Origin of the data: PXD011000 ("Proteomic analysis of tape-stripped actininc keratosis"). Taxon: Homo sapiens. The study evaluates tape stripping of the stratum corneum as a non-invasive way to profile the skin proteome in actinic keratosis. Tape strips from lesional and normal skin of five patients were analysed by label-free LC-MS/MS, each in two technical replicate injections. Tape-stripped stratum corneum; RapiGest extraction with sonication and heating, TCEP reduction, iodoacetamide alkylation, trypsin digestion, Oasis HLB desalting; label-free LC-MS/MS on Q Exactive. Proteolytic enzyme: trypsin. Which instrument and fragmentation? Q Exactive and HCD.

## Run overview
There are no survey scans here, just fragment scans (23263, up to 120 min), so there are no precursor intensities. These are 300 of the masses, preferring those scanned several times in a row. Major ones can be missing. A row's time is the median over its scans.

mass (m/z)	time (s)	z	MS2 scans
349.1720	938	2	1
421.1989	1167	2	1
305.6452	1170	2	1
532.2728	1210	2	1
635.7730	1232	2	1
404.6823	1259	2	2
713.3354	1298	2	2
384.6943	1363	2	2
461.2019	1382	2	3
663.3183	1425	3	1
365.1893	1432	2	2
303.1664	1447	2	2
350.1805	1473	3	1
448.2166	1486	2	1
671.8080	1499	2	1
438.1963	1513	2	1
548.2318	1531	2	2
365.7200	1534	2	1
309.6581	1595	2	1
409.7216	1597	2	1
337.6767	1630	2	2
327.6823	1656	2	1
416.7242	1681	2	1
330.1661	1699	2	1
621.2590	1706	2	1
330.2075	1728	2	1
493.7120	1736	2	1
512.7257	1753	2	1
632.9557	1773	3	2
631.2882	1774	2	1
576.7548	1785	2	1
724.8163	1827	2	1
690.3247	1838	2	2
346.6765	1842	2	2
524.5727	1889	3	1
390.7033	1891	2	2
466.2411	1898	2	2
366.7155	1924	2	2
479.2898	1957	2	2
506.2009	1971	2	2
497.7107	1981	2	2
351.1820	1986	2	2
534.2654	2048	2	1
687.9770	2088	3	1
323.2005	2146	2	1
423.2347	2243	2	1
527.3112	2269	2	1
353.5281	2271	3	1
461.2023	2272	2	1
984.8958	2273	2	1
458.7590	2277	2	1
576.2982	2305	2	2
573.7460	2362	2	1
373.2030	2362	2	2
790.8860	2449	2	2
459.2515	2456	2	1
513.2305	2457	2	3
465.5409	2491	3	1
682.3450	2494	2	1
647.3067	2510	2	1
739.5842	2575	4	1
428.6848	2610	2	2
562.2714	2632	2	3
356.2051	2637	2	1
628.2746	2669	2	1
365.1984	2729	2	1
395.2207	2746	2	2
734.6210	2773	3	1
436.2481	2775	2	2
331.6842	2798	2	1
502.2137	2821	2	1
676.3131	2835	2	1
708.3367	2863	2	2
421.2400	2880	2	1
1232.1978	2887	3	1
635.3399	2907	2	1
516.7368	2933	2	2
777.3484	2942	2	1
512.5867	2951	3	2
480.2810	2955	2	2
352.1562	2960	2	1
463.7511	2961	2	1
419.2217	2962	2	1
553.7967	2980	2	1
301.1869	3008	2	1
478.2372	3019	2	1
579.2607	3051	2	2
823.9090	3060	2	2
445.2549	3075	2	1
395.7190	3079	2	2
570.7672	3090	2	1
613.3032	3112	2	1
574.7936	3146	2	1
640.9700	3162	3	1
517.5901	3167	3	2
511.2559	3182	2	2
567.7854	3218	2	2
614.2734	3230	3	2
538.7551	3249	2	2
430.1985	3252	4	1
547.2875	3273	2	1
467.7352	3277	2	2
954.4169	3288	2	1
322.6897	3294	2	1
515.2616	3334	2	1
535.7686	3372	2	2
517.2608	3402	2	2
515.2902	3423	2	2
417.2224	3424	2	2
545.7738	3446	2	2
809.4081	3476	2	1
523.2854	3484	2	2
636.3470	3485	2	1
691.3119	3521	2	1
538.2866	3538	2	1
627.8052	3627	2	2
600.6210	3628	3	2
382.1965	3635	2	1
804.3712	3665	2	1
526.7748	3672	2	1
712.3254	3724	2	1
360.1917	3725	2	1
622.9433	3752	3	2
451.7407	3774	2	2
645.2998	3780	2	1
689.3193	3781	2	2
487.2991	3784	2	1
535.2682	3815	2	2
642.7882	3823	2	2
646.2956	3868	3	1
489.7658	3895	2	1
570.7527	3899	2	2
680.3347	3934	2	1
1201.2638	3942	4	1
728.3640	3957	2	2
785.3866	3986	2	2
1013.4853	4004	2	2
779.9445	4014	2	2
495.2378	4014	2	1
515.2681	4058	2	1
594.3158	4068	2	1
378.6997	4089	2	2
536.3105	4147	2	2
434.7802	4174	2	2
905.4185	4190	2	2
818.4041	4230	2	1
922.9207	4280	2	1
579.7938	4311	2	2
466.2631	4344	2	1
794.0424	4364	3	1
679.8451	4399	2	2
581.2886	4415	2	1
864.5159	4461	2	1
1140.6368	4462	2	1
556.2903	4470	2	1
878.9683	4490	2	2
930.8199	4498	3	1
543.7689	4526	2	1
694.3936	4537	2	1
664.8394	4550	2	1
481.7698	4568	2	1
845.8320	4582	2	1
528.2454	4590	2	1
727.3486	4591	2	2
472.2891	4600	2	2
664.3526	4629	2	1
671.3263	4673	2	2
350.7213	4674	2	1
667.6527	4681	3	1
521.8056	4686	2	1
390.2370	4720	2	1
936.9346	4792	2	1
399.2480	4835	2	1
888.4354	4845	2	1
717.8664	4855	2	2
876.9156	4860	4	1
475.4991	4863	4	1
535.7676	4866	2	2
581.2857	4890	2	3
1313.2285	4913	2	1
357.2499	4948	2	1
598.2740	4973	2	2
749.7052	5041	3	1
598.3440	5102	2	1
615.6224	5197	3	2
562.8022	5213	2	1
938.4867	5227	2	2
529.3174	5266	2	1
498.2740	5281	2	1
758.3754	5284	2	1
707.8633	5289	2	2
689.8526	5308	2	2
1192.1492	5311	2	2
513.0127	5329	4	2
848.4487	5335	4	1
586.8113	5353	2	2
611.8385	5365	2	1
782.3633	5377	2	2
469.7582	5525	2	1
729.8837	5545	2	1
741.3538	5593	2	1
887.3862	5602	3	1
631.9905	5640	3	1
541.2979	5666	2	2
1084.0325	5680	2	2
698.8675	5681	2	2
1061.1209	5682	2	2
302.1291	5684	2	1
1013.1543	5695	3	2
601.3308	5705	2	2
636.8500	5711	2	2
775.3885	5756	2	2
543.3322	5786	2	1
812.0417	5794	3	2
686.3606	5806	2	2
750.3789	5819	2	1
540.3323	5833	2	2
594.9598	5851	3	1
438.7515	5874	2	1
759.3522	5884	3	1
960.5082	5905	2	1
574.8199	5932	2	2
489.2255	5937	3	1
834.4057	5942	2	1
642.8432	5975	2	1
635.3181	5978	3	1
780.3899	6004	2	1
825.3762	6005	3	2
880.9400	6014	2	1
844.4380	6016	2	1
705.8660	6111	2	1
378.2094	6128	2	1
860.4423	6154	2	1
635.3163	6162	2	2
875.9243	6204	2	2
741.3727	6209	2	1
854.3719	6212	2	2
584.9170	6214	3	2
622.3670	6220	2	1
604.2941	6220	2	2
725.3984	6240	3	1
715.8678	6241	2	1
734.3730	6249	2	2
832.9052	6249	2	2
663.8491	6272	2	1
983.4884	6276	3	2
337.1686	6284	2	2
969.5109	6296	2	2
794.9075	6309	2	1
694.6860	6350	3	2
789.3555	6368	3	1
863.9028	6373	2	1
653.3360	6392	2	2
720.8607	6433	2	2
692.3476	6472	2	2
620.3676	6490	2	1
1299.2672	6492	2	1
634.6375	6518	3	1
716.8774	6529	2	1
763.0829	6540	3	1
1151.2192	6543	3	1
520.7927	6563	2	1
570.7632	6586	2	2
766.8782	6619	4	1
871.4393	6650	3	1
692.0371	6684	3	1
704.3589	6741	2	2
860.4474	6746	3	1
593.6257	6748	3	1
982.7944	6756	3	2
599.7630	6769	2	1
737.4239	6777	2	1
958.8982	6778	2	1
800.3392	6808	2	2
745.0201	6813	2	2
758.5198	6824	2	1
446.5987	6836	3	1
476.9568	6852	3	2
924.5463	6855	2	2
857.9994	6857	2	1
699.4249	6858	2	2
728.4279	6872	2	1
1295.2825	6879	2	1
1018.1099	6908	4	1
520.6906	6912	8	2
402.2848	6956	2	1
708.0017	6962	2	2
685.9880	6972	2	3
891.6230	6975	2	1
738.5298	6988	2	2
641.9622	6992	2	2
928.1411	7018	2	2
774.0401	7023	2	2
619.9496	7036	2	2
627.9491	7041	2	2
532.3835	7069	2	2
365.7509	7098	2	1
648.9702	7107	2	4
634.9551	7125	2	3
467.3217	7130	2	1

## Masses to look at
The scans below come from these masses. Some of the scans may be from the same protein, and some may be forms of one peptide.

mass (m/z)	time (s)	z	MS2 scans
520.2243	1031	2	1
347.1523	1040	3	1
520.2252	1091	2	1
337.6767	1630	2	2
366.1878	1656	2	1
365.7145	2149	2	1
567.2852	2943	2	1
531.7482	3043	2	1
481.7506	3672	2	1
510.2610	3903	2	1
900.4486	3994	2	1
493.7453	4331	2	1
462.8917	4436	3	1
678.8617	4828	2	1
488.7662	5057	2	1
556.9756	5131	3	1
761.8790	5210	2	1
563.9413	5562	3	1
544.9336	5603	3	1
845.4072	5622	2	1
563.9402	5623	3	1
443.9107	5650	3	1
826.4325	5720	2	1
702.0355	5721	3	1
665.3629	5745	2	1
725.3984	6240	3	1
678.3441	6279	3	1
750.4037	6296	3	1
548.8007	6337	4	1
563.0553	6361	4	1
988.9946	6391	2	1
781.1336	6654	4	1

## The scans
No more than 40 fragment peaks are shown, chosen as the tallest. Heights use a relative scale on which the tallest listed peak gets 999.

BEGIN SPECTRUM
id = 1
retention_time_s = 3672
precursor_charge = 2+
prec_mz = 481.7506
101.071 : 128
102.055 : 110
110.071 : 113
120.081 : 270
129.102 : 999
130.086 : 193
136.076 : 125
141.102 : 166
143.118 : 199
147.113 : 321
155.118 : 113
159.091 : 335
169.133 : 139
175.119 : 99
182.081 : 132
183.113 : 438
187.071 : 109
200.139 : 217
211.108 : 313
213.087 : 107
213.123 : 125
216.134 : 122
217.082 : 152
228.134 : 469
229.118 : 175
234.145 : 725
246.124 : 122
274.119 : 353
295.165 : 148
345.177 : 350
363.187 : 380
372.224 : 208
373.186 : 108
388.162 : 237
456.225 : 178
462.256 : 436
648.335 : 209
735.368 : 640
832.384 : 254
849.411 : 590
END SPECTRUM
Possible identities:
1. INSWVESK (99%)
Protein: Serpin B13 (SERPINB13, Q9UIV8)
Fragment assignments: 129.102 y1-H2O; 234.145 y2; 735.368 y6; 849.411 y7; 228.134 b2; 462.256 y4; 363.187 y3; 274.119 internal SW; 345.177 y3-H2O; 159.091 Imm-W; 147.113 y1; 211.108 b2-NH3; 832.384 y7-NH3; 388.162 internal NSW; 200.139 a2; 648.335 y5; 130.086 y1-NH3; 229.118 internal VE; 217.082 internal ES; 216.134 y2-H2O; 246.124 internal SW-CO; 102.055 Imm-E; 373.186 internal SWV

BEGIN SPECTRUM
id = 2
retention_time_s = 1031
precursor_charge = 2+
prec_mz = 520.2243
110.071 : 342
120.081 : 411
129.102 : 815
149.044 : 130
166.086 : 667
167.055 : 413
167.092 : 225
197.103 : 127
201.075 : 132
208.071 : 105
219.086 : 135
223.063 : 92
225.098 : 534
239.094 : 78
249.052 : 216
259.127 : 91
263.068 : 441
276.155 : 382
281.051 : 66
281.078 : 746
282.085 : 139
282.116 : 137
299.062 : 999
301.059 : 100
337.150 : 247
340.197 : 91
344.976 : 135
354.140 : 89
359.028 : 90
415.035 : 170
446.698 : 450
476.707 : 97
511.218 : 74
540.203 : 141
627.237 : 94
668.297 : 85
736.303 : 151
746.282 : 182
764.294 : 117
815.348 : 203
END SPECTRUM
Possible identities:
1. SHEE[Carbamidomethyl]SHKE (70%)
2. SHEESH[Carbamidomethyl]KE (5%)
Protein: Protein S100-A8 (S100A8, P05109), if the peptide is right
Fragment assignments (first sequence): 225.098 b2; 446.698 b7++; 276.155 y2; 110.071 Imm-H; 815.348 y6; 746.282 b6-H2O; 736.303 a6; 540.203 b4; 197.103 a2; 764.294 b6; 476.707 y7++; 627.237 b5; 259.127 y2-NH3; 354.140 b3; 668.297 y5-H2O; 511.218 precursor-H2O++

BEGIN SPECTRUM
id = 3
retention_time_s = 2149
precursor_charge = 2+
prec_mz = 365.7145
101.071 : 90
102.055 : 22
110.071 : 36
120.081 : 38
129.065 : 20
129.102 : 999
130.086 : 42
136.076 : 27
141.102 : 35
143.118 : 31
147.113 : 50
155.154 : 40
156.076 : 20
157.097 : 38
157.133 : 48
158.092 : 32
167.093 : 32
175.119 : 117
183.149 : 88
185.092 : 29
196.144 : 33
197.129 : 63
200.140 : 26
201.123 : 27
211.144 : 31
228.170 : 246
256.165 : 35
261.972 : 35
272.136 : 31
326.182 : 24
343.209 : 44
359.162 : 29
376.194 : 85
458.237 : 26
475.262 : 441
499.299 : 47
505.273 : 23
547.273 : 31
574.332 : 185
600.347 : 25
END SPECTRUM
Possible identities:
1. [Carbamidomethyl]-VVVSGGR (90%)
Protein: Electron transfer flavoprotein subunit alpha, mitochondrial (ETFA, P13804)
Fragment assignments: 129.102 a1; 475.262 y5; 228.170 a2; 574.332 y6; 175.119 y1; 376.194 y4; 157.097 b1; 256.165 b2; 158.092 y1-NH3; 272.136 y3-NH3; 458.237 y5-NH3

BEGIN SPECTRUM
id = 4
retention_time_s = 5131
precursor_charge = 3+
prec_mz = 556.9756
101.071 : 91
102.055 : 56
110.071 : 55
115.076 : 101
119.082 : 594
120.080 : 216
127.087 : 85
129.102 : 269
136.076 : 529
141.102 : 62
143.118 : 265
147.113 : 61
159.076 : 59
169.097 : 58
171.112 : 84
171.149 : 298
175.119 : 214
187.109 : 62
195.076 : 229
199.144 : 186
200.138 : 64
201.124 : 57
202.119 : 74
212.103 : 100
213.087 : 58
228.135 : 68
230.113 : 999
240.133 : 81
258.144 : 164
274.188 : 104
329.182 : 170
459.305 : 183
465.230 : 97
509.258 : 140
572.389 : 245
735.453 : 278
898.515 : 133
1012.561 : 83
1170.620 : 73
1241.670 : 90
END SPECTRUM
Possible identities:
1. TQVVAGTNYYIK[Carbamidomethyl]VR (90%)
Protein: Cystatin-A (CSTA, P01040)
Fragment assignments: 230.113 b2; 136.076 Imm-Y; 171.149 internal VV-CO; 735.453 y5; 143.118 internal VA-CO; 572.389 y4; 175.119 y1; 199.144 internal VV; 459.305 y3; 329.182 b3; 898.515 y6; 274.188 y2; 212.103 b2-H2O; 101.071 Imm-Q; 1241.670 y10; 171.112 internal VA; 1012.561 y7; 202.119 a2; 1170.620 y9; 228.135 internal QV; 200.138 internal QV-CO; 159.076 internal GT; 213.087 b2-NH3

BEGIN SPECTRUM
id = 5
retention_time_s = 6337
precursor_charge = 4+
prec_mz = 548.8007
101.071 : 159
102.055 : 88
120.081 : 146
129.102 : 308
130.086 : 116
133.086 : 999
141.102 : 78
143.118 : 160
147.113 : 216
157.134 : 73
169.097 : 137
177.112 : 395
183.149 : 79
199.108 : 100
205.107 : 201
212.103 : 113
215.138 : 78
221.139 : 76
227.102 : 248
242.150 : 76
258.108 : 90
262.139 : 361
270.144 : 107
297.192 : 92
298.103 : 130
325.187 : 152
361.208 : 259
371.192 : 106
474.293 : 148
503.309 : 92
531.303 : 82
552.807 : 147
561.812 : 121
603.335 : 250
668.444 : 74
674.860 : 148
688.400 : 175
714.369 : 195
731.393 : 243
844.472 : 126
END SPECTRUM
Possible identities:
1. IPGGLSEAKPATPEIQEIVDK (90%)
Protein: Cystatin-A (CSTA, P01040)
Fragment assignments: 262.139 y2; 129.102 y1-H2O; 361.208 y3; 603.335 y5; 731.393 y6; 147.113 y1; 714.369 y6-NH3; 101.071 Imm-Q; 325.187 b4; 474.293 y4; 674.860 b14++; 552.807 b12-H2O++; 844.472 y7; 561.812 b12++; 130.086 y1-NH3; 212.103 internal PGG; 270.144 internal PAT; 371.192 internal EIQ; 297.192 a4; 102.055 Imm-E; 183.149 a2

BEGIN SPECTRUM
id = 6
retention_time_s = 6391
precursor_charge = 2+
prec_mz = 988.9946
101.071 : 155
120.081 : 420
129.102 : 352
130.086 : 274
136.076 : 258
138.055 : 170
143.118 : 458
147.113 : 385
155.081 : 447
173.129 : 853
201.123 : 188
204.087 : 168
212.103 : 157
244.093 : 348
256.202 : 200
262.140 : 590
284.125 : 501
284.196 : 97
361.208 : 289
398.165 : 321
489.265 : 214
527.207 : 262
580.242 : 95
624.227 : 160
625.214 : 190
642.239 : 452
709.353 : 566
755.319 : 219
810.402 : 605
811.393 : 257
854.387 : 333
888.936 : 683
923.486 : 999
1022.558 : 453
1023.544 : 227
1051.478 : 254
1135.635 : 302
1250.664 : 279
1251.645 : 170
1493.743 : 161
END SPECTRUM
Possible identities:
1. SLPGQ[Deamidated]NEDLVLTGYQVDK (90%)
Protein: Cystatin-A (CSTA, P01040)
Fragment assignments: 923.486 y8; 173.129 a2; 888.936 y16++; 810.402 y7; 262.140 y2; 709.353 y6; 284.125 internal PGQ[Deamidated]; 1022.558 y9; 642.239 internal PGQ[Deamidated]NED; 155.081 internal PG; 147.113 y1; 129.102 y1-H2O; 244.093 internal Q[Deamidated]N; 398.165 internal PGQ[Deamidated]N; 1135.635 y10; 361.208 y3; 1250.664 y11; 130.086 y1-NH3; 527.207 internal PGQ[Deamidated]NE; 136.076 Imm-Y; 489.265 y4; 201.123 b2; 1493.743 y13; 101.071 Imm-Q

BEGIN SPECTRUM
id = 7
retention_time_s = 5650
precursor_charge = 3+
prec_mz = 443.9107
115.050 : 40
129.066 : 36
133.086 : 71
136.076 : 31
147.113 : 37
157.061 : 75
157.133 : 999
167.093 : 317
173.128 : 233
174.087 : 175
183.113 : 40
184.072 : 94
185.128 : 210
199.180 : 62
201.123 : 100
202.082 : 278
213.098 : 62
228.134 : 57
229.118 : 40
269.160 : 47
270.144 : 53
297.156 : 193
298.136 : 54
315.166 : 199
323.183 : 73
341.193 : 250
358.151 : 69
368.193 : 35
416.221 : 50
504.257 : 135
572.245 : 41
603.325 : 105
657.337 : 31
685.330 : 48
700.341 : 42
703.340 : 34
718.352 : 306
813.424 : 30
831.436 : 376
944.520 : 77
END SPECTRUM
Possible identities:
1. ALNSIIDVYH[Carbamidomethyl]K (90%)
Protein: Protein S100-A8 (S100A8, P05109)
Fragment assignments: 157.133 a2; 831.436 y6; 718.352 y5; 202.082 internal NS; 341.193 y2; 173.128 internal SI-CO; 185.128 b2; 315.166 internal LNS; 297.156 internal LNS-H2O; 174.087 internal NS-CO; 504.257 y3; 603.325 y4; 201.123 internal SI; 184.072 internal NS-H2O; 944.520 y7; 323.183 y2-H2O; 358.151 internal YH[Carbamidomethyl]; 228.134 internal LN; 416.221 y6++; 700.341 y5-H2O; 572.245 internal DVYH[Carbamidomethyl]; 183.113 internal SI-H2O; 229.118 internal ID; 147.113 y1; 368.193 b4-H2O; 136.076 Imm-Y; 813.424 y6-H2O

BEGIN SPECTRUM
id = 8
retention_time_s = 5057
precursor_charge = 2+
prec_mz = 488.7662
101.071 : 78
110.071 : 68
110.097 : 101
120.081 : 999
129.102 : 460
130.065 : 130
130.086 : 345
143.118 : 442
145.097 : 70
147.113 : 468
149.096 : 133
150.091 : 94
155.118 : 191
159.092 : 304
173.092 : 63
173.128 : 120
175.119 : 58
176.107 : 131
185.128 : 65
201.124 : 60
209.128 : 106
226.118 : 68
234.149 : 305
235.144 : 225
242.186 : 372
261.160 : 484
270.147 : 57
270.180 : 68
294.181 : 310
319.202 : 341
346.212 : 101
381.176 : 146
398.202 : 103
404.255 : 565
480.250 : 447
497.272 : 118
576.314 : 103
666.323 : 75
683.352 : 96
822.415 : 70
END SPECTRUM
Possible identities:
1. [Delta:H(2)C(2)]-KGADVWFK (90%)
Protein: Protein S100-A8 (S100A8, P05109)
Fragment assignments: 120.081 Imm-F; 147.113 y1; 129.102 y1-H2O; 480.250 precursor-NH3++; 130.086 y1-NH3; 294.181 y2; 159.092 Imm-W; 155.118 b1; 381.176 b4-NH3; 497.272 b5; 398.202 b4; 683.352 b6; 666.323 b6-NH3; 822.415 y7

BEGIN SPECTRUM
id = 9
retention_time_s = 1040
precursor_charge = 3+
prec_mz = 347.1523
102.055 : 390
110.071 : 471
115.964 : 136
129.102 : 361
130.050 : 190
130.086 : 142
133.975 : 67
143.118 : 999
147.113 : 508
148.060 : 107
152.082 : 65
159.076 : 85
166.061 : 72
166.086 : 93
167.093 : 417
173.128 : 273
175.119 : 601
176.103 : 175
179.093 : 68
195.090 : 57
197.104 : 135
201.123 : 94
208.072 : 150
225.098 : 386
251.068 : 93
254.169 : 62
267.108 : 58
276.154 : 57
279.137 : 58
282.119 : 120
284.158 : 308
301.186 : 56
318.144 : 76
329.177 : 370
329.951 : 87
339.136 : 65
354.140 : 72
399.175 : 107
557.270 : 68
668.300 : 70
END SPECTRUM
Possible identities:
1. SHEESH[Carbamidomethyl]KE (70%)
Protein: Protein S100-A8 (S100A8, P05109), if the peptide is right
Fragment assignments: 110.071 Imm-H; 102.055 Imm-E; 225.098 b2; 130.050 y1-H2O; 197.104 a2; 148.060 y1; 399.175 y6-H2O++; 318.144 y7+++; 354.140 b3; 668.300 y5-H2O; 557.270 y4; 279.137 y4++; 276.154 y2

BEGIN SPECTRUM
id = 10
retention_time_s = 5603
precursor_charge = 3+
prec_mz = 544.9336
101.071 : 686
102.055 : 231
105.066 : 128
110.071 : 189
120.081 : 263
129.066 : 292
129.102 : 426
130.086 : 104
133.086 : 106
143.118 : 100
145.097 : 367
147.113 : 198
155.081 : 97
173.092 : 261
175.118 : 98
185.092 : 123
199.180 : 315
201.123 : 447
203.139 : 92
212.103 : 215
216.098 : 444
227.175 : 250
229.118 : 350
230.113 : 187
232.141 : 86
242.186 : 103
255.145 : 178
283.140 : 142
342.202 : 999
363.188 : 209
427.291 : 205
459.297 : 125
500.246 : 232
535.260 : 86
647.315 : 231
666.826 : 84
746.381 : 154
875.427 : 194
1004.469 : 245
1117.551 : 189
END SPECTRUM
Possible identities:
1. GATASQLEEVFHSEK (99%)
Protein: Serpin B13 (SERPINB13, Q9UIV8)
Fragment assignments: 101.071 a2; 201.123 internal EV-CO; 216.098 internal SQ; 129.102 y1-H2O; 229.118 internal EV; 129.066 b2; 120.081 Imm-F; 173.092 y3-H2O++; 1004.469 y8; 500.246 y4; 647.315 y5; 102.055 Imm-E; 212.103 b3-H2O; 363.188 y3; 147.113 y1; 875.427 y7; 110.071 Imm-H; 1117.551 y9; 230.113 b3; 746.381 y6; 283.140 b4-H2O; 130.086 y1-NH3; 666.826 y11++

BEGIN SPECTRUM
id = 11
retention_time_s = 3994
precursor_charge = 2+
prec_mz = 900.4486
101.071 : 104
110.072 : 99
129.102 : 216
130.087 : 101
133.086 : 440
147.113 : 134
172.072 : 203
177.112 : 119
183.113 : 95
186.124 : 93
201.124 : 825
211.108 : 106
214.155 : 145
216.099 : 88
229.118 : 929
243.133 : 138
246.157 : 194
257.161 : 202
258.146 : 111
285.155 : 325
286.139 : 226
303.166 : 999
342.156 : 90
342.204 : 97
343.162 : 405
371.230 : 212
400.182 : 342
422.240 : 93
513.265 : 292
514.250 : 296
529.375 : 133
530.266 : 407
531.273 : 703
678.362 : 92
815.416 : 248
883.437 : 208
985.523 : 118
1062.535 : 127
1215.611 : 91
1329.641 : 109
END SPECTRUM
Possible identities:
1. EVIENTEAVHQQFQK (99%)
Protein: Serpin B13 (SERPINB13, Q9UIV8)
Fragment assignments: 229.118 b2; 201.124 a2; 815.416 y6; 129.102 y1-H2O; 257.161 y2-H2O; 147.113 y1; 985.523 y8; 258.146 y2-NH3; 1329.641 y11; 211.108 b2-H2O; 101.071 Imm-Q; 130.087 y1-NH3; 110.072 Imm-H; 342.204 b3; 422.240 y3; 678.362 y5; 1215.611 y10

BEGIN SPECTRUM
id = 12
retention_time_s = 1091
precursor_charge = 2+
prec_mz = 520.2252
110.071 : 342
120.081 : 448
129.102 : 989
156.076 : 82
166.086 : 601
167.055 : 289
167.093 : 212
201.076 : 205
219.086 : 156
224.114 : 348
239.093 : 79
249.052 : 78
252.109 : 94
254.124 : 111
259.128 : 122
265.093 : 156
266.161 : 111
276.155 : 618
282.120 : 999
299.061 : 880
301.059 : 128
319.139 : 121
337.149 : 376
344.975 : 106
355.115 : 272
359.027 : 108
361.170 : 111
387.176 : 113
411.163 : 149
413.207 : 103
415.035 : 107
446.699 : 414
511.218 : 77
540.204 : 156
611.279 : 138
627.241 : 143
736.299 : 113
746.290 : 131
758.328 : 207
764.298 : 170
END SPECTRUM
Possible identities:
1. [Carbamidomethyl]-SHEESHKE (50%)
2. SH[Carbamidomethyl]EESHKE (20%)
Protein: Protein S100-A8 (S100A8, P05109), if the peptide is right
Fragment assignments (first sequence): 282.120 b2; 276.155 y2; 446.699 b7++; 110.071 Imm-H; 758.328 y6; 764.298 b6; 540.204 b4; 411.163 b3; 627.241 b5; 611.279 y5-H2O; 746.290 b6-H2O; 259.128 y2-NH3; 736.299 a6; 254.124 a2; 413.207 y3; 511.218 precursor-H2O++

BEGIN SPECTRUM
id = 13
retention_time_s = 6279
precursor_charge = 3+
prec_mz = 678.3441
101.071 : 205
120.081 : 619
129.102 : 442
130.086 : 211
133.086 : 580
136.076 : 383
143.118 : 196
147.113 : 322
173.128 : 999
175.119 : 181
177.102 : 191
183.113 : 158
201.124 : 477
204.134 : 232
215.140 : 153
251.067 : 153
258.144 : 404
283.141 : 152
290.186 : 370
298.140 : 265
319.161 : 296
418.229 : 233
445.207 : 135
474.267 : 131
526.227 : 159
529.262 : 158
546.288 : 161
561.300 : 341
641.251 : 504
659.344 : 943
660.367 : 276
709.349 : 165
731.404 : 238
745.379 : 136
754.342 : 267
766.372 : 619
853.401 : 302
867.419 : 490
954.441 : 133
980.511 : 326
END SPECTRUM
Possible identities:
1. SLPGQNEDLVLTGYQVD[Carbamidomethyl]K (75%)
Protein: Cystatin-A (CSTA, P01040), if the peptide is right
Fragment assignments: 173.128 a2; 766.372 y6; 641.251 internal PGQNED; 867.419 y7; 201.124 b2; 129.102 y1-H2O; 136.076 Imm-Y; 980.511 y8; 147.113 y1; 319.161 y2; 418.229 y3; 130.086 y1-NH3; 101.071 Imm-Q; 709.349 y5; 546.288 y4; 526.227 internal PGQNE; 529.262 y4-NH3; 183.113 b2-H2O; 215.140 internal LT; 283.141 internal PGQ

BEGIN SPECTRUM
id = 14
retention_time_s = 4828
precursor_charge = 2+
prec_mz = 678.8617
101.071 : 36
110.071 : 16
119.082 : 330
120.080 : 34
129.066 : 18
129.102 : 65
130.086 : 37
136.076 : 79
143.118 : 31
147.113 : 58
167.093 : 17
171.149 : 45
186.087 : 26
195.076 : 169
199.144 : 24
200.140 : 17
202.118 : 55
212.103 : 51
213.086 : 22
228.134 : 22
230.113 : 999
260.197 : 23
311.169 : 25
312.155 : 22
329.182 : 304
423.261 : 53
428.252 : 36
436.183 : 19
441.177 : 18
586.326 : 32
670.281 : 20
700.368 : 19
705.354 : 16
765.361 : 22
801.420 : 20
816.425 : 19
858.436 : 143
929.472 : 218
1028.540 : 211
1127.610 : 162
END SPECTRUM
Relative to scan 4, this peptide measures about 312.20 Da lighter. Shared peaks include scan 4's b2 and b3. Moved by the same mass: that scan's y3 to 147.113 (y1 here), y4 to 260.197 (y2 here), y5 to 423.261 (y3 here), y6 to 586.326 (y4 here), y7 to 700.368 (y5 here).
Possible identities:
1. TQVVAGTNYYIK (99%)
Protein: Cystatin-A (CSTA, P01040)
Fragment assignments: 230.113 b2; 329.182 b3; 929.472 y8; 1028.540 y9; 1127.610 y10; 858.436 y7; 136.076 Imm-Y; 129.102 y1-H2O; 147.113 y1; 202.118 a2; 423.261 y3; 212.103 b2-H2O; 171.149 internal VV-CO; 130.086 y1-NH3; 428.252 b4; 101.071 Imm-Q; 586.326 y4; 311.169 b3-H2O; 199.144 internal VV; 260.197 y2; 213.086 b2-NH3; 228.134 internal QV; 312.155 b3-NH3; 801.420 y6; 700.368 y5; 436.183 internal GTNY; 441.177 internal NYY; 129.066 internal AG; 200.140 internal QV-CO

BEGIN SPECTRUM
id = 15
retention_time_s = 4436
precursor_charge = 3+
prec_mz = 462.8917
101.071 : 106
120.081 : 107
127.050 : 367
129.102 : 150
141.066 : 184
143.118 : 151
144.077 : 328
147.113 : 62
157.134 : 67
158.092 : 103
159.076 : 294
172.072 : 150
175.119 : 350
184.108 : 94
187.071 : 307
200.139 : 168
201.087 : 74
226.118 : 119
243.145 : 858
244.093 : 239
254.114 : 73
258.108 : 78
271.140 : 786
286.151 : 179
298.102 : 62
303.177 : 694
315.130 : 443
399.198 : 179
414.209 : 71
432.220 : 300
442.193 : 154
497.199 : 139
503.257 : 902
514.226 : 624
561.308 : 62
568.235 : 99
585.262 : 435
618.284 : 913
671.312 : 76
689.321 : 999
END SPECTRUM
Possible identities:
1. [Carbamidomethyl]-NVQDAIADAEQR (85%)
Protein: Keratin, type II cytoskeletal 2 epidermal (KRT2, P35908) (or a close relative)
Fragment assignments: 689.321 y6; 618.284 y5; 503.257 y4; 243.145 a2; 271.140 b2; 303.177 y2; 514.226 b4; 315.130 internal QDA; 585.262 b5; 175.119 y1; 144.077 a1; 187.071 internal DA; 432.220 y3; 159.076 internal DA-CO; 244.093 internal QD; 399.198 b3; 286.151 y2-NH3; 172.072 b1; 497.199 b4-NH3; 101.071 Imm-Q; 158.092 y1-NH3; 568.235 b5-NH3; 258.108 internal EQ; 671.312 y6-H2O; 201.087 internal AE; 254.114 b2-NH3; 414.209 y3-H2O

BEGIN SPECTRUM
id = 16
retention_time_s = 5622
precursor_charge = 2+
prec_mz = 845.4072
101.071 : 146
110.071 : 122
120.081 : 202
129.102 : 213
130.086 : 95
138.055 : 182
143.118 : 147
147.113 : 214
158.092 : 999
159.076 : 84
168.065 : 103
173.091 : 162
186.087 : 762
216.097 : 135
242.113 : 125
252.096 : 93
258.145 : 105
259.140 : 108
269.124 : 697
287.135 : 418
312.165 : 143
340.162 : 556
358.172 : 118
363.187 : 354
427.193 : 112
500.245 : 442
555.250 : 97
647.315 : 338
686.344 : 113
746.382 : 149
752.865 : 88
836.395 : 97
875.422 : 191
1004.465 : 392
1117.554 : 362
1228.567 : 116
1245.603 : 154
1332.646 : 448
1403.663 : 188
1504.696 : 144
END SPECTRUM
Relative to scan 10, this peptide measures about 57.02 Da heavier. The peaks in common include that scan's y1, y3, y4, y5, y6, y7, y8 and y9. Moved by the same mass: that scan's b2 to 186.087, b3 to 287.135.
Possible identities:
1. [Carbamidomethyl]-GATASQLEEVFHSEK (70%)
Protein: Serpin B13 (SERPINB13, Q9UIV8), if the peptide is right
Fragment assignments: 158.092 a2; 186.087 b2; 269.124 b3-H2O; 340.162 b4-H2O; 1332.646 y11; 500.245 y4; 287.135 b3; 1004.465 y8; 1117.554 y9; 363.187 y3; 647.315 y5; 147.113 y1; 129.102 y1-H2O; 120.081 Imm-F; 875.422 y7; 1403.663 y12; 173.091 internal AT; 1245.603 y10; 746.382 y6; 101.071 Imm-Q; 216.097 internal SQ; 110.071 Imm-H; 358.172 b4; 1228.567 y10-NH3; 686.344 b7; 427.193 b5-H2O; 259.140 a3; 258.145 y2-H2O; 555.250 b6-H2O; 836.395 precursor-H2O++; 130.086 y1-NH3; 752.865 y13++; 159.076 internal AS

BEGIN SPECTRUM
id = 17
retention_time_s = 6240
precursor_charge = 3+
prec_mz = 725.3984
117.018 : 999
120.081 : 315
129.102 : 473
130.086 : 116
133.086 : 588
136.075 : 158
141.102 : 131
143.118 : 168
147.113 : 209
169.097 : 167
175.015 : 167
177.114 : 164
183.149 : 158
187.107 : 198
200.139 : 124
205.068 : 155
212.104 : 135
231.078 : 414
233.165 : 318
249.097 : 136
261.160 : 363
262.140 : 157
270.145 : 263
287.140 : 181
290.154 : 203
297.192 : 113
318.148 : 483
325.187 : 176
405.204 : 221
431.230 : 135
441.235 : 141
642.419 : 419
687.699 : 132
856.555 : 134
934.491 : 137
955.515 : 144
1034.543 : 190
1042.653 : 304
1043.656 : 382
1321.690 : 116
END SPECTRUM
Possible identities:
1. IPGGLSEAKPATPE[Dehydrated]IQEIVDK (15%)
2. IPGGLSEAKPATPEIQE[Dehydrated]IVDK (15%)
Protein: Cystatin-A (CSTA, P01040), if the peptide is right
Fragment assignments (first sequence): 129.102 y1-H2O; 147.113 y1; 1034.543 y9-H2O; 325.187 b4; 183.149 a2; 262.140 y2; 955.515 y8; 687.699 y20+++; 1321.690 y12; 130.086 y1-NH3; 297.192 a4

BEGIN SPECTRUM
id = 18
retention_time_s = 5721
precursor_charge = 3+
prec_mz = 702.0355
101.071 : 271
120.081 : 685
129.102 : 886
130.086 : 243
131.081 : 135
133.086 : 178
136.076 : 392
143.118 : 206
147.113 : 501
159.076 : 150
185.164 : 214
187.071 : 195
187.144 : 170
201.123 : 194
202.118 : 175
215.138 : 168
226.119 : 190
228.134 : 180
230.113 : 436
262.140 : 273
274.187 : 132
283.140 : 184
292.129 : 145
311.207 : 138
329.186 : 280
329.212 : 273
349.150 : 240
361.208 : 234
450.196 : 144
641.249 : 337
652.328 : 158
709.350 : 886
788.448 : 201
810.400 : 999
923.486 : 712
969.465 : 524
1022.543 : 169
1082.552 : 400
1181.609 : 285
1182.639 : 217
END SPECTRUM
Against scan 6, the neutral mass is about 127.11 Da heavier. Shared peaks include scan 6's y1, y2, y3, y6, y7, y8 and y9.
Possible identities:
1. KSLPGQNEDLVLTGYQVDK (99%)
Protein: Cystatin-A (CSTA, P01040)
Fragment assignments: 810.400 y7; 129.102 y1-H2O; 709.350 y6; 923.486 y8; 969.465 b9; 147.113 y1; 1082.552 b10; 136.076 Imm-Y; 641.249 internal PGQNED; 1181.609 b11; 262.140 y2; 329.212 b3; 101.071 Imm-Q; 130.086 y1-NH3; 349.150 internal GYQ; 361.208 y3; 201.123 internal SL; 283.140 internal PGQ; 228.134 internal QV; 187.144 internal LT-CO; 1022.543 y9; 215.138 internal LT; 652.328 y5; 159.076 internal TG; 292.129 internal YQ; 450.196 internal TGYQ; 311.207 b3-H2O; 131.081 internal TG-CO

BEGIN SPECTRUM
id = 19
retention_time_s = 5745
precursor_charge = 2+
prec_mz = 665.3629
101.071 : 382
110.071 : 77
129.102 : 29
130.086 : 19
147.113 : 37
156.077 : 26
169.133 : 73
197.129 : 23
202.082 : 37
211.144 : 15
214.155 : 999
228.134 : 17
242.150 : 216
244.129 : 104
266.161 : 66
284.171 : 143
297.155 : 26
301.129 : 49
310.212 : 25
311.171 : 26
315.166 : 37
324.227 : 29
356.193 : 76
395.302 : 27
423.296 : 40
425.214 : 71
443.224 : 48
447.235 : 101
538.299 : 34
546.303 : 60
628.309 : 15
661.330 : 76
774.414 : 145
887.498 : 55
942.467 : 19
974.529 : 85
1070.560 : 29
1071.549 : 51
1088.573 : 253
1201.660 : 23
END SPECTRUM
Possible identities:
1. [Carbamidomethyl]-ALNSIIDVYHK (85%)
Protein: Protein S100-A8 (S100A8, P05109)
Fragment assignments: 214.155 a2; 101.071 a1; 1088.573 y9; 242.150 b2; 774.414 y6; 284.171 y2; 447.235 y3; 974.529 y8; 110.071 Imm-H; 661.330 y5; 356.193 b3; 425.214 b4-H2O; 266.161 y2-H2O; 546.303 y4; 887.498 y7; 1071.549 y9-NH3; 301.129 internal YH; 443.224 b4; 315.166 internal LNS; 147.113 y1; 202.082 internal NS; 538.299 b5-H2O; 129.102 y1-H2O; 1070.560 y9-H2O; 297.155 internal LNS-H2O; 1201.660 y10; 130.086 y1-NH3; 228.134 internal LN

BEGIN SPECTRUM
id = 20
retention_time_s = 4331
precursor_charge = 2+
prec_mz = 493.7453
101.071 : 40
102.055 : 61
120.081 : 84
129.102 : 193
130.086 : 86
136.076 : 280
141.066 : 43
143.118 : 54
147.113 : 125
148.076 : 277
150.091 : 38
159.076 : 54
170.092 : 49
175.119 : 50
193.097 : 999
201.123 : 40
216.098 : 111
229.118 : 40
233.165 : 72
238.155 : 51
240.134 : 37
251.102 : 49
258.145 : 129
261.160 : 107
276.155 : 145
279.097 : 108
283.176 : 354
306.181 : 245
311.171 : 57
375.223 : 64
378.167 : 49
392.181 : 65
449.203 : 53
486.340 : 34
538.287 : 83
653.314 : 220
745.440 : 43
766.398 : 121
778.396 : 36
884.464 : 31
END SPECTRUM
Possible identities:
1. [Carbamidomethyl]-YLDYVEK (90%)
Protein: Serpin B13 (SERPINB13, Q9UIV8)
Fragment assignments: 193.097 a1; 136.076 Imm-Y; 306.181 a2; 653.314 y5; 129.102 y1-H2O; 276.155 y2; 258.145 y2-H2O; 147.113 y1; 766.398 y6; 279.097 internal DY; 130.086 y1-NH3; 538.287 y4; 392.181 internal LDY; 375.223 y3; 102.055 Imm-E; 449.203 b3; 378.167 internal DYV; 251.102 internal DY-CO; 201.123 internal LD-CO; 229.118 internal LD

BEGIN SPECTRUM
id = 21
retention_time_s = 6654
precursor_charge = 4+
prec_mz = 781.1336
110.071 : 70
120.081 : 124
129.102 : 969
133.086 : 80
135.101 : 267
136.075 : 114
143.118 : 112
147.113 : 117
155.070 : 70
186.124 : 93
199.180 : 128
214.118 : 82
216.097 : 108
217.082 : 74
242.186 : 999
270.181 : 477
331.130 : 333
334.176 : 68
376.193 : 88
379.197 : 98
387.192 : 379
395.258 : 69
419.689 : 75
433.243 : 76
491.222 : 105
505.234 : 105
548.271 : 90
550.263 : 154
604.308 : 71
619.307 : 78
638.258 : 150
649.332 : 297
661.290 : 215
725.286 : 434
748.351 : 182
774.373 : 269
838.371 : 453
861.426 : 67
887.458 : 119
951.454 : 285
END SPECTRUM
Possible identities:
1. [Carbamidomethyl]-VLYDAEISQIHQSVTDTNVILSM[Oxidation]DNSR (40%)
Protein: Keratin, type II cytoskeletal 2 epidermal (KRT2, P35908) (or a close relative), if the peptide is right
Fragment assignments: 242.186 a2; 129.102 a1; 270.181 b2; 838.371 y7; 725.286 y6; 951.454 y8; 774.373 y7-CH4SO; 661.290 y6-CH4SO; 748.351 b6; 638.258 y5; 887.458 y8-CH4SO; 136.075 Imm-Y; 216.097 internal SQ; 491.222 y4; 186.124 internal NV-CO; 548.271 b4; 376.193 y3; 214.118 internal NV; 619.307 b5; 433.243 b3; 419.689 y7++; 217.082 internal TD; 110.071 Imm-H; 861.426 b7

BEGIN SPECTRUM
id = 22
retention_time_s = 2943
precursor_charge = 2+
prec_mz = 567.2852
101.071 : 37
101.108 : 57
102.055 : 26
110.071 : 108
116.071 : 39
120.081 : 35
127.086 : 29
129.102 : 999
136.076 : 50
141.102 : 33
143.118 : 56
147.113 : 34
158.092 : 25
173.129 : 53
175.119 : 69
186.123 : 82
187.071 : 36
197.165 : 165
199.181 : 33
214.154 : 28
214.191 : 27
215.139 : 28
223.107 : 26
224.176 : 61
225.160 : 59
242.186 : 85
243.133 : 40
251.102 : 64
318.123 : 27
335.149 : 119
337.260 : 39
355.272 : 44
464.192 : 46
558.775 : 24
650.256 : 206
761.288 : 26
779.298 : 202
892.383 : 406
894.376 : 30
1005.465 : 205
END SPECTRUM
Possible identities:
1. KLLEGEEC[Carbamidomethyl]R (99%)
Protein: Keratin, type II cytoskeletal 2 epidermal (KRT2, P35908) (or a close relative)
Fragment assignments: 892.383 y7; 650.256 y5; 1005.465 y8; 779.298 y6; 335.149 y2; 242.186 b2; 175.119 y1; 224.176 b2-H2O; 225.160 b2-NH3; 101.108 a1; 464.192 y3; 355.272 b3; 243.133 internal LE; 337.260 b3-H2O; 187.071 internal EG; 215.139 internal LE-CO; 214.191 a2; 318.123 y2-NH3; 102.055 Imm-E; 761.288 y6-H2O; 158.092 y1-NH3; 558.775 precursor-NH3++

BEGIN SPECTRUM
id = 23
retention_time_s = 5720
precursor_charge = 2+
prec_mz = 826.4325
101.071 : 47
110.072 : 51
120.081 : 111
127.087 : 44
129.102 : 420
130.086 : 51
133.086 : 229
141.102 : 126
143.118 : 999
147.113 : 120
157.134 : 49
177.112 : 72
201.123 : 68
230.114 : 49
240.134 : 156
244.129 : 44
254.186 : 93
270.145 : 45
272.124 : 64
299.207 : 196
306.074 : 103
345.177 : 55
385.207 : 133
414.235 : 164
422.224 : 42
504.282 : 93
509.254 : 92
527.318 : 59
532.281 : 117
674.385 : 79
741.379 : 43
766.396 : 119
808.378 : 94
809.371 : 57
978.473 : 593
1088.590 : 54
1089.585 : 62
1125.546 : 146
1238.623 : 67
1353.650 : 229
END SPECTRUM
Possible identities:
1. [Carbamidomethyl]-IKDLFPDGSISSSTK (85%)
Protein: Serpin B13 (SERPINB13, Q9UIV8)
Fragment assignments: 143.118 a1; 978.473 y10; 129.102 y1-H2O; 1353.650 y13; 299.207 b2; 414.235 b3; 1125.546 y11; 147.113 y1; 766.396 y8; 120.081 Imm-F; 504.282 internal KDLF; 509.254 y5; 674.385 b5; 201.123 internal SI; 1238.623 y12; 527.318 b4; 345.177 internal GSIS; 130.086 y1-NH3; 244.129 internal KD; 741.379 y14++; 422.224 y4

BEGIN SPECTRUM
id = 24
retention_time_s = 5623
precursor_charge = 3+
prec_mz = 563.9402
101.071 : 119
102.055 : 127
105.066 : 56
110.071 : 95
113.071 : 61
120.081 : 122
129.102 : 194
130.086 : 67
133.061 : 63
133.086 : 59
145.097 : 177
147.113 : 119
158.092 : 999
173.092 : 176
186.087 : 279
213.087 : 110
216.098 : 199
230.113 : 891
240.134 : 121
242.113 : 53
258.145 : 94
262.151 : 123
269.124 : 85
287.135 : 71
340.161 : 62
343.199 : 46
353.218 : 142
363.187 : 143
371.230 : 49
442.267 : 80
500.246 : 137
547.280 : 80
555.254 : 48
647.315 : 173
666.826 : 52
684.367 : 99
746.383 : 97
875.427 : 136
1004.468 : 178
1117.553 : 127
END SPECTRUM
Against scan 10, this peptide measures about 57.02 Da heavier. The peaks in common include that scan's y3, y4, y5, y6, y7, y8, y9 and y11++. Moved by the same mass: that scan's b2 to 186.087, b3 to 287.135.
Possible identities:
1. [Carbamidomethyl]-GATASQLEEVFHSEK (70%)
Protein: Serpin B13 (SERPINB13, Q9UIV8), if the peptide is right
Fragment assignments: 158.092 a2; 186.087 b2; 216.098 internal SQ; 129.102 y1-H2O; 1004.468 y8; 173.092 y3-H2O++; 647.315 y5; 363.187 y3; 500.246 y4; 875.427 y7; 102.055 Imm-E; 1117.553 y9; 120.081 Imm-F; 101.071 Imm-Q; 147.113 y1; 746.383 y6; 110.071 Imm-H; 258.145 y2-H2O; 269.124 b3-H2O; 287.135 b3; 130.086 y1-NH3; 340.161 b4-H2O; 242.113 y4-NH3++; 666.826 y11++; 555.254 b6-H2O

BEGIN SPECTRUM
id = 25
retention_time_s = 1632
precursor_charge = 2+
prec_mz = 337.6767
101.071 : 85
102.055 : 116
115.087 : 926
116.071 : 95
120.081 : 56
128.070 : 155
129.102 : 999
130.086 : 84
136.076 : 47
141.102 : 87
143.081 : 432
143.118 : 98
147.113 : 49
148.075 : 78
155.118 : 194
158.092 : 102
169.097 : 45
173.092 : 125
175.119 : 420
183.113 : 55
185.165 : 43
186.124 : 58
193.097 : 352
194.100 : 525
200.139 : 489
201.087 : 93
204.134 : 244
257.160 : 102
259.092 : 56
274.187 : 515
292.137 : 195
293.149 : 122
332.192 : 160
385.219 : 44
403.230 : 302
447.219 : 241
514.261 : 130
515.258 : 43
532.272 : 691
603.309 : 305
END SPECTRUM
Possible identities:
1. AAEAAGGK (99%)
Protein: Exocyst complex component 4 (EXOC4, Q96A65)
Fragment assignments: 129.102 y1-H2O; 115.087 a2; 532.272 y6; 143.081 b2; 603.309 y7; 403.230 y5; 204.134 y2; 332.192 y4; 514.261 y6-H2O; 293.149 y7-H2O++; 102.055 Imm-E; 130.086 y1-NH3; 186.124 y2-H2O; 147.113 y1

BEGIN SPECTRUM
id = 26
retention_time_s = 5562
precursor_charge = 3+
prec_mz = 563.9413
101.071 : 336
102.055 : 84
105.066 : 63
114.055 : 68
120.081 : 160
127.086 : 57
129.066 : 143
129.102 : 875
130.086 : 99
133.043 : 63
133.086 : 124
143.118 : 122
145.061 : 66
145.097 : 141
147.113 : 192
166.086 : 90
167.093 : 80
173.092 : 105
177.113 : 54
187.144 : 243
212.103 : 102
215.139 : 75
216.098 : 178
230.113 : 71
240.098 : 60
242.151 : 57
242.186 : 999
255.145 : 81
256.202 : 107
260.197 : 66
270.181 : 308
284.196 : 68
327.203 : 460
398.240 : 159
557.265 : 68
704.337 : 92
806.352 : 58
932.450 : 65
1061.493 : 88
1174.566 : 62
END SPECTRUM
Relative to scan 10, the neutral mass is about 57.02 Da heavier. The peaks in common include scan 10's b2, b3 and y1. Shifted by that mass: that scan's y4 to 557.265, y5 to 704.337, y7 to 932.450, y8 to 1061.493, y9 to 1174.566.
Possible identities:
1. GATASQLEEVFH[Carbamidomethyl]SEK (60%)
2. GATASQLEEVFHSE[Carbamidomethyl]K (15%)
Protein: Serpin B13 (SERPINB13, Q9UIV8), if the peptide is right
Fragment assignments (first sequence): 129.102 y1-H2O; 101.071 a2; 147.113 y1; 120.081 Imm-F; 129.066 b2; 173.092 y3-H2O++; 212.103 b3-H2O; 130.086 y1-NH3; 704.337 y5; 1061.493 y8; 102.055 Imm-E; 230.113 b3; 557.265 y4; 932.450 y7; 1174.566 y9

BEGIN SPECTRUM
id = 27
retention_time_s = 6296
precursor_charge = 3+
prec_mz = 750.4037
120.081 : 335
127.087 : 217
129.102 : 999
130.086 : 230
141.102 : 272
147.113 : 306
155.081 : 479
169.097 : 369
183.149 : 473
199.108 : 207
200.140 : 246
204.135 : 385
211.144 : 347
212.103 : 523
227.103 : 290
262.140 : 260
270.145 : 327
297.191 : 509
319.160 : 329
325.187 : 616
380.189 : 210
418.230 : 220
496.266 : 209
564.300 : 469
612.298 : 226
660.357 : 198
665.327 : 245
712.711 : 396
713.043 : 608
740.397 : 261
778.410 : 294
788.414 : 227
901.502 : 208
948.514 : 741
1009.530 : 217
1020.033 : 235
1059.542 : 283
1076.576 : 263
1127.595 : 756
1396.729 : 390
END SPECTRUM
Possible identities:
1. IPGGLSEAKPATPEIQEIVD[Carbamidomethyl]K (35%)
Protein: Cystatin-A (CSTA, P01040), if the peptide is right
Fragment assignments: 129.102 y1-H2O; 1127.595 y9; 325.187 b4; 713.043 y20+++ M+1; 212.103 internal PGG; 297.191 a4; 183.149 a2; 564.300 y9++; 712.711 y20+++; 1396.729 y12; 211.144 b2; 319.160 y2; 270.145 internal PAT; 147.113 y1; 1020.033 y19++; 130.086 y1-NH3; 788.414 y6; 418.230 y3; 901.502 y7; 660.357 y5

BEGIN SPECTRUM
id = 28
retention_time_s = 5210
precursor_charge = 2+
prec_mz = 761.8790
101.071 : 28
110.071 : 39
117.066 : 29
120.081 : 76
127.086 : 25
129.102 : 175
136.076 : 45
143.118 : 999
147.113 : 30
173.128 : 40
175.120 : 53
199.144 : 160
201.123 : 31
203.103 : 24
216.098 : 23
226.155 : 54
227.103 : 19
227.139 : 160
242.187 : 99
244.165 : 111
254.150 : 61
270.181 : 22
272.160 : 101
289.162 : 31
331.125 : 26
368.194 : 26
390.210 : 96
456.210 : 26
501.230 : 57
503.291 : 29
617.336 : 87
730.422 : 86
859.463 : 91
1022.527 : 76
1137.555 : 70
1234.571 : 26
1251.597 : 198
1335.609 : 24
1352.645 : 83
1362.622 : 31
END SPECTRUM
Possible identities:
1. [Carbamidomethyl]-LTNDYELNITNR (85%)
Protein: Serpin B13 (SERPINB13, Q9UIV8)
Fragment assignments: 143.118 a1; 1251.597 y10; 244.165 a2; 272.160 b2; 390.210 y3; 859.463 y7; 617.336 y5; 730.422 y6; 1352.645 y11; 1022.527 y8; 1137.555 y9; 254.150 b2-H2O; 501.230 b4; 175.120 y1; 136.076 Imm-Y; 289.162 y2; 503.291 y4; 368.194 b3-H2O; 331.125 internal TND; 1335.609 y11-NH3; 216.098 internal TN

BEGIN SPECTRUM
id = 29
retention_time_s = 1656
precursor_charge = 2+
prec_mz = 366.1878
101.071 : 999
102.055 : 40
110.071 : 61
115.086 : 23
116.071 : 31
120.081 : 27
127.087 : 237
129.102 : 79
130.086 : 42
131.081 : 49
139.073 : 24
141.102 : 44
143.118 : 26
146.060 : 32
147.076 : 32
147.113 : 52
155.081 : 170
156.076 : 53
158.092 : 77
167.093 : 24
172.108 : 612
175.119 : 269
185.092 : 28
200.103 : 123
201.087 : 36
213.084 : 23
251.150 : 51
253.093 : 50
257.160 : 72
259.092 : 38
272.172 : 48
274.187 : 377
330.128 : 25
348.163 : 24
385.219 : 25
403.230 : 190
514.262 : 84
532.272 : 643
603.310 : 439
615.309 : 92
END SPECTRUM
Against scan 25, this peptide measures about 57.02 Da heavier. Shared peaks include that scan's y1, y5, y6 and y7. Shifted by that mass: scan 25's b2 to 200.103.
Possible identities:
1. [Carbamidomethyl]-AAEAAGGK (85%)
Protein: Exocyst complex component 4 (EXOC4, Q96A65)
Fragment assignments: 101.071 a1; 532.272 y6; 172.108 a2; 603.310 y7; 403.230 y5; 200.103 b2; 514.262 y6-H2O; 129.102 y1-H2O; 147.113 y1; 130.086 y1-NH3; 102.055 Imm-E; 201.087 internal AE

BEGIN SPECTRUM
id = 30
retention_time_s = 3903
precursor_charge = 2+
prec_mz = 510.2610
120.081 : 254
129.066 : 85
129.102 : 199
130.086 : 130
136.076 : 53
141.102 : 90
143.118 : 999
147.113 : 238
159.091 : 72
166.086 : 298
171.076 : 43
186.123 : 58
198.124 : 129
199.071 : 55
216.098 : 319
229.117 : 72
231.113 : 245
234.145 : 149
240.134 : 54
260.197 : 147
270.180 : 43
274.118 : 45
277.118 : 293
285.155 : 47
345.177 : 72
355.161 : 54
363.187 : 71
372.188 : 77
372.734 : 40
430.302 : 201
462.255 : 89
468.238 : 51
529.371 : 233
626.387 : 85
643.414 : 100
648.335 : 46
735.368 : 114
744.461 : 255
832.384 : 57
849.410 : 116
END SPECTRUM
Compared with scan 1, this peptide measures about 57.02 Da heavier. The peaks in common include that scan's y1, y2, y3, y4, y5, y6 and y7. Moved by the same mass: scan 1's b2 to 285.155.
Possible identities:
1. [Carbamidomethyl]-INSWVESK (90%)
Protein: Serpin B13 (SERPINB13, Q9UIV8)
Fragment assignments: 143.118 a1; 147.113 y1; 129.102 y1-H2O; 234.145 y2; 130.086 y1-NH3; 849.410 y7; 735.368 y6; 462.255 y4; 372.188 b3; 159.091 Imm-W; 229.117 internal VE; 345.177 y3-H2O; 363.187 y3; 832.384 y7-NH3; 355.161 b3-NH3; 285.155 b2; 648.335 y5; 274.118 internal SW

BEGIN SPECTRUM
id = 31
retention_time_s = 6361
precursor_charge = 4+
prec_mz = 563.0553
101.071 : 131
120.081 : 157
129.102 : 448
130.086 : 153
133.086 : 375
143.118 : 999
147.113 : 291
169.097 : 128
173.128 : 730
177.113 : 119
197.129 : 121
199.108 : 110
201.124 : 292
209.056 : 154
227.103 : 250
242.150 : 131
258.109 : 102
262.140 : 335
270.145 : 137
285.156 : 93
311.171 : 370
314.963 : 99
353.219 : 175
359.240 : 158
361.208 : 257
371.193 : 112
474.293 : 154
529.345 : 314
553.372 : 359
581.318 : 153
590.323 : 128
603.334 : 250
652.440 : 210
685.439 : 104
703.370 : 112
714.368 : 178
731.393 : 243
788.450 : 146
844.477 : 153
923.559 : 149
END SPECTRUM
Possible identities:
1. [Carbamidomethyl]-IPGGLSEAKPATPEIQEIVDK (30%)
Protein: Cystatin-A (CSTA, P01040), if the peptide is right
Fragment assignments: 143.118 a1; 129.102 y1-H2O; 262.140 y2; 147.113 y1; 361.208 y3; 603.334 y5; 731.393 y6; 714.368 y6-NH3; 474.293 y4; 844.477 y7; 581.318 b12-H2O++; 130.086 y1-NH3; 270.145 internal PAT; 101.071 Imm-Q; 590.323 b12++; 703.370 b14++; 371.193 internal EIQ

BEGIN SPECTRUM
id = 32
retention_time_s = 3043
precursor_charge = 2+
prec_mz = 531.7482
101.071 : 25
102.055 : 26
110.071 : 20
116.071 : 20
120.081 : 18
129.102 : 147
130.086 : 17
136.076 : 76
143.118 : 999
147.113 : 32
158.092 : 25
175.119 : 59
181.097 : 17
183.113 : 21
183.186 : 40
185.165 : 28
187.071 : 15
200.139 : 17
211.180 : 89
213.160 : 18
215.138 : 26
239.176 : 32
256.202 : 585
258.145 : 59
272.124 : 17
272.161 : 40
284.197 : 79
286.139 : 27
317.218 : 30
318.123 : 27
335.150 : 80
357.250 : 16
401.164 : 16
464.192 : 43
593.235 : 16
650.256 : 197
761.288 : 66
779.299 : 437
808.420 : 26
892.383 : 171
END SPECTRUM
Relative to scan 22, the neutral mass is about 71.07 Da lighter. The peaks in common include that scan's y1, y2, y3, y5, y6 and y7. Shifted by that mass: scan 22's b3 to 284.197 (b2 here).
Possible identities:
1. [Carbamidomethyl]-LLEGEEC[Carbamidomethyl]R (85%)
Protein: Keratin, type II cytoskeletal 2 epidermal (KRT2, P35908) (or a close relative)
Fragment assignments: 143.118 a1; 256.202 a2; 779.299 y6; 650.256 y5; 892.383 y7; 335.150 y2; 284.197 b2; 761.288 y6-H2O; 175.119 y1; 464.192 y3; 318.123 y2-NH3; 102.055 Imm-E; 158.092 y1-NH3; 593.235 y4; 187.071 internal EG

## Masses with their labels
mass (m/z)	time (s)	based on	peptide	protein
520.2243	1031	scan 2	SHEE[Carbamidomethyl]SHKE (uncertain)	S100A8, if the peptide is right
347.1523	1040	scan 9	SHEESH[Carbamidomethyl]KE (uncertain)	S100A8, if the peptide is right
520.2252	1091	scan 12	[Carbamidomethyl]-SHEESHKE (uncertain)	S100A8, if the peptide is right
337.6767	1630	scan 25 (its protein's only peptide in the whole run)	AAEAAGGK	EXOC4 (rests on one peptide)
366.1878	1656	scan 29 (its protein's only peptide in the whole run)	[Carbamidomethyl]-AAEAAGGK	EXOC4 (rests on one peptide)
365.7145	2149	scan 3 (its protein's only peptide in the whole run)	[Carbamidomethyl]-VVVSGGR	ETFA (rests on one peptide)
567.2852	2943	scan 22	KLLEGEEC[Carbamidomethyl]R	KRT2 (or a close relative)
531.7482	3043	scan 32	[Carbamidomethyl]-LLEGEEC[Carbamidomethyl]R	KRT2 (or a close relative)
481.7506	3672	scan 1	INSWVESK	SERPINB13
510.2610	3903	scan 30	[Carbamidomethyl]-INSWVESK	SERPINB13
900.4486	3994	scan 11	EVIENTEAVHQQFQK	SERPINB13
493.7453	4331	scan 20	[Carbamidomethyl]-YLDYVEK	SERPINB13
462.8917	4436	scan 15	[Carbamidomethyl]-NVQDAIADAEQR	KRT2 (or a close relative)
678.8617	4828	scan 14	TQVVAGTNYYIK	CSTA
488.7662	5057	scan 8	[Delta:H(2)C(2)]-KGADVWFK	S100A8
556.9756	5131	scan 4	TQVVAGTNYYIK[Carbamidomethyl]VR	CSTA
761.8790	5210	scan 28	[Carbamidomethyl]-LTNDYELNITNR	SERPINB13
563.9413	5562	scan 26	GATASQLEEVFH[Carbamidomethyl]SEK (uncertain)	SERPINB13, if the peptide is right
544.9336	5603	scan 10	GATASQLEEVFHSEK	SERPINB13
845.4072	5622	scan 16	[Carbamidomethyl]-GATASQLEEVFHSEK (uncertain)	SERPINB13, if the peptide is right
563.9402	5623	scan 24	[Carbamidomethyl]-GATASQLEEVFHSEK (uncertain)	SERPINB13, if the peptide is right
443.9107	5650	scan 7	ALNSIIDVYH[Carbamidomethyl]K	S100A8
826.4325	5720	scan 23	[Carbamidomethyl]-IKDLFPDGSISSSTK	SERPINB13
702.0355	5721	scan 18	KSLPGQNEDLVLTGYQVDK	CSTA
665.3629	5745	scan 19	[Carbamidomethyl]-ALNSIIDVYHK	S100A8
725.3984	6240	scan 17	IPGGLSEAKPATPE[Dehydrated]IQEIVDK (only a guess)	CSTA, if the peptide is right
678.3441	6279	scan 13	SLPGQNEDLVLTGYQVD[Carbamidomethyl]K (uncertain)	CSTA, if the peptide is right
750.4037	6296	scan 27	IPGGLSEAKPATPEIQEIVD[Carbamidomethyl]K (only a guess)	CSTA, if the peptide is right
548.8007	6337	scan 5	IPGGLSEAKPATPEIQEIVDK	CSTA
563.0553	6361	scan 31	[Carbamidomethyl]-IPGGLSEAKPATPEIQEIVDK (only a guess)	CSTA, if the peptide is right
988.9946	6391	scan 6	SLPGQ[Deamidated]NEDLVLTGYQVDK	CSTA
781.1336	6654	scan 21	[Carbamidomethyl]-VLYDAEISQIHQSVTDTNVILSM[Oxidation]DNSR (only a guess)	KRT2 (or a close relative), if the peptide is right

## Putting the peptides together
- Scans 1, 10, 11, 20, 23, 28 and 30: 6 peptides of Serpin B13 (SERPINB13, Q9UIV8). These scans cover residues 47-61, 74-88, 96-107, 120-126, 148-155 and 160-174 of its 391 residues. Scans 16, 24 and 26 may belong here too.
- Scans 4, 5, 6, 14 and 18: 5 peptides of Cystatin-A (CSTA, P01040). These scans cover residues 2-22, 45-58 and 71-89 of its 98 residues. Scans 13, 17, 27 and 31 may belong here too.
- Scans 7, 8 and 19: 2 peptides of Protein S100-A8 (S100A8, P05109). These scans cover residues 8-18 and 49-56 of its 93 residues. Scans 2, 9 and 12 may belong here too.
- Scans 15, 22 and 32: 3 peptides of Keratin, type II cytoskeletal 2 epidermal (KRT2, P35908). These scans cover residues 419-430 and 482-490 of its 639 residues. 2 of the peptides could also come from a close relative. Scan 21 may belong here too.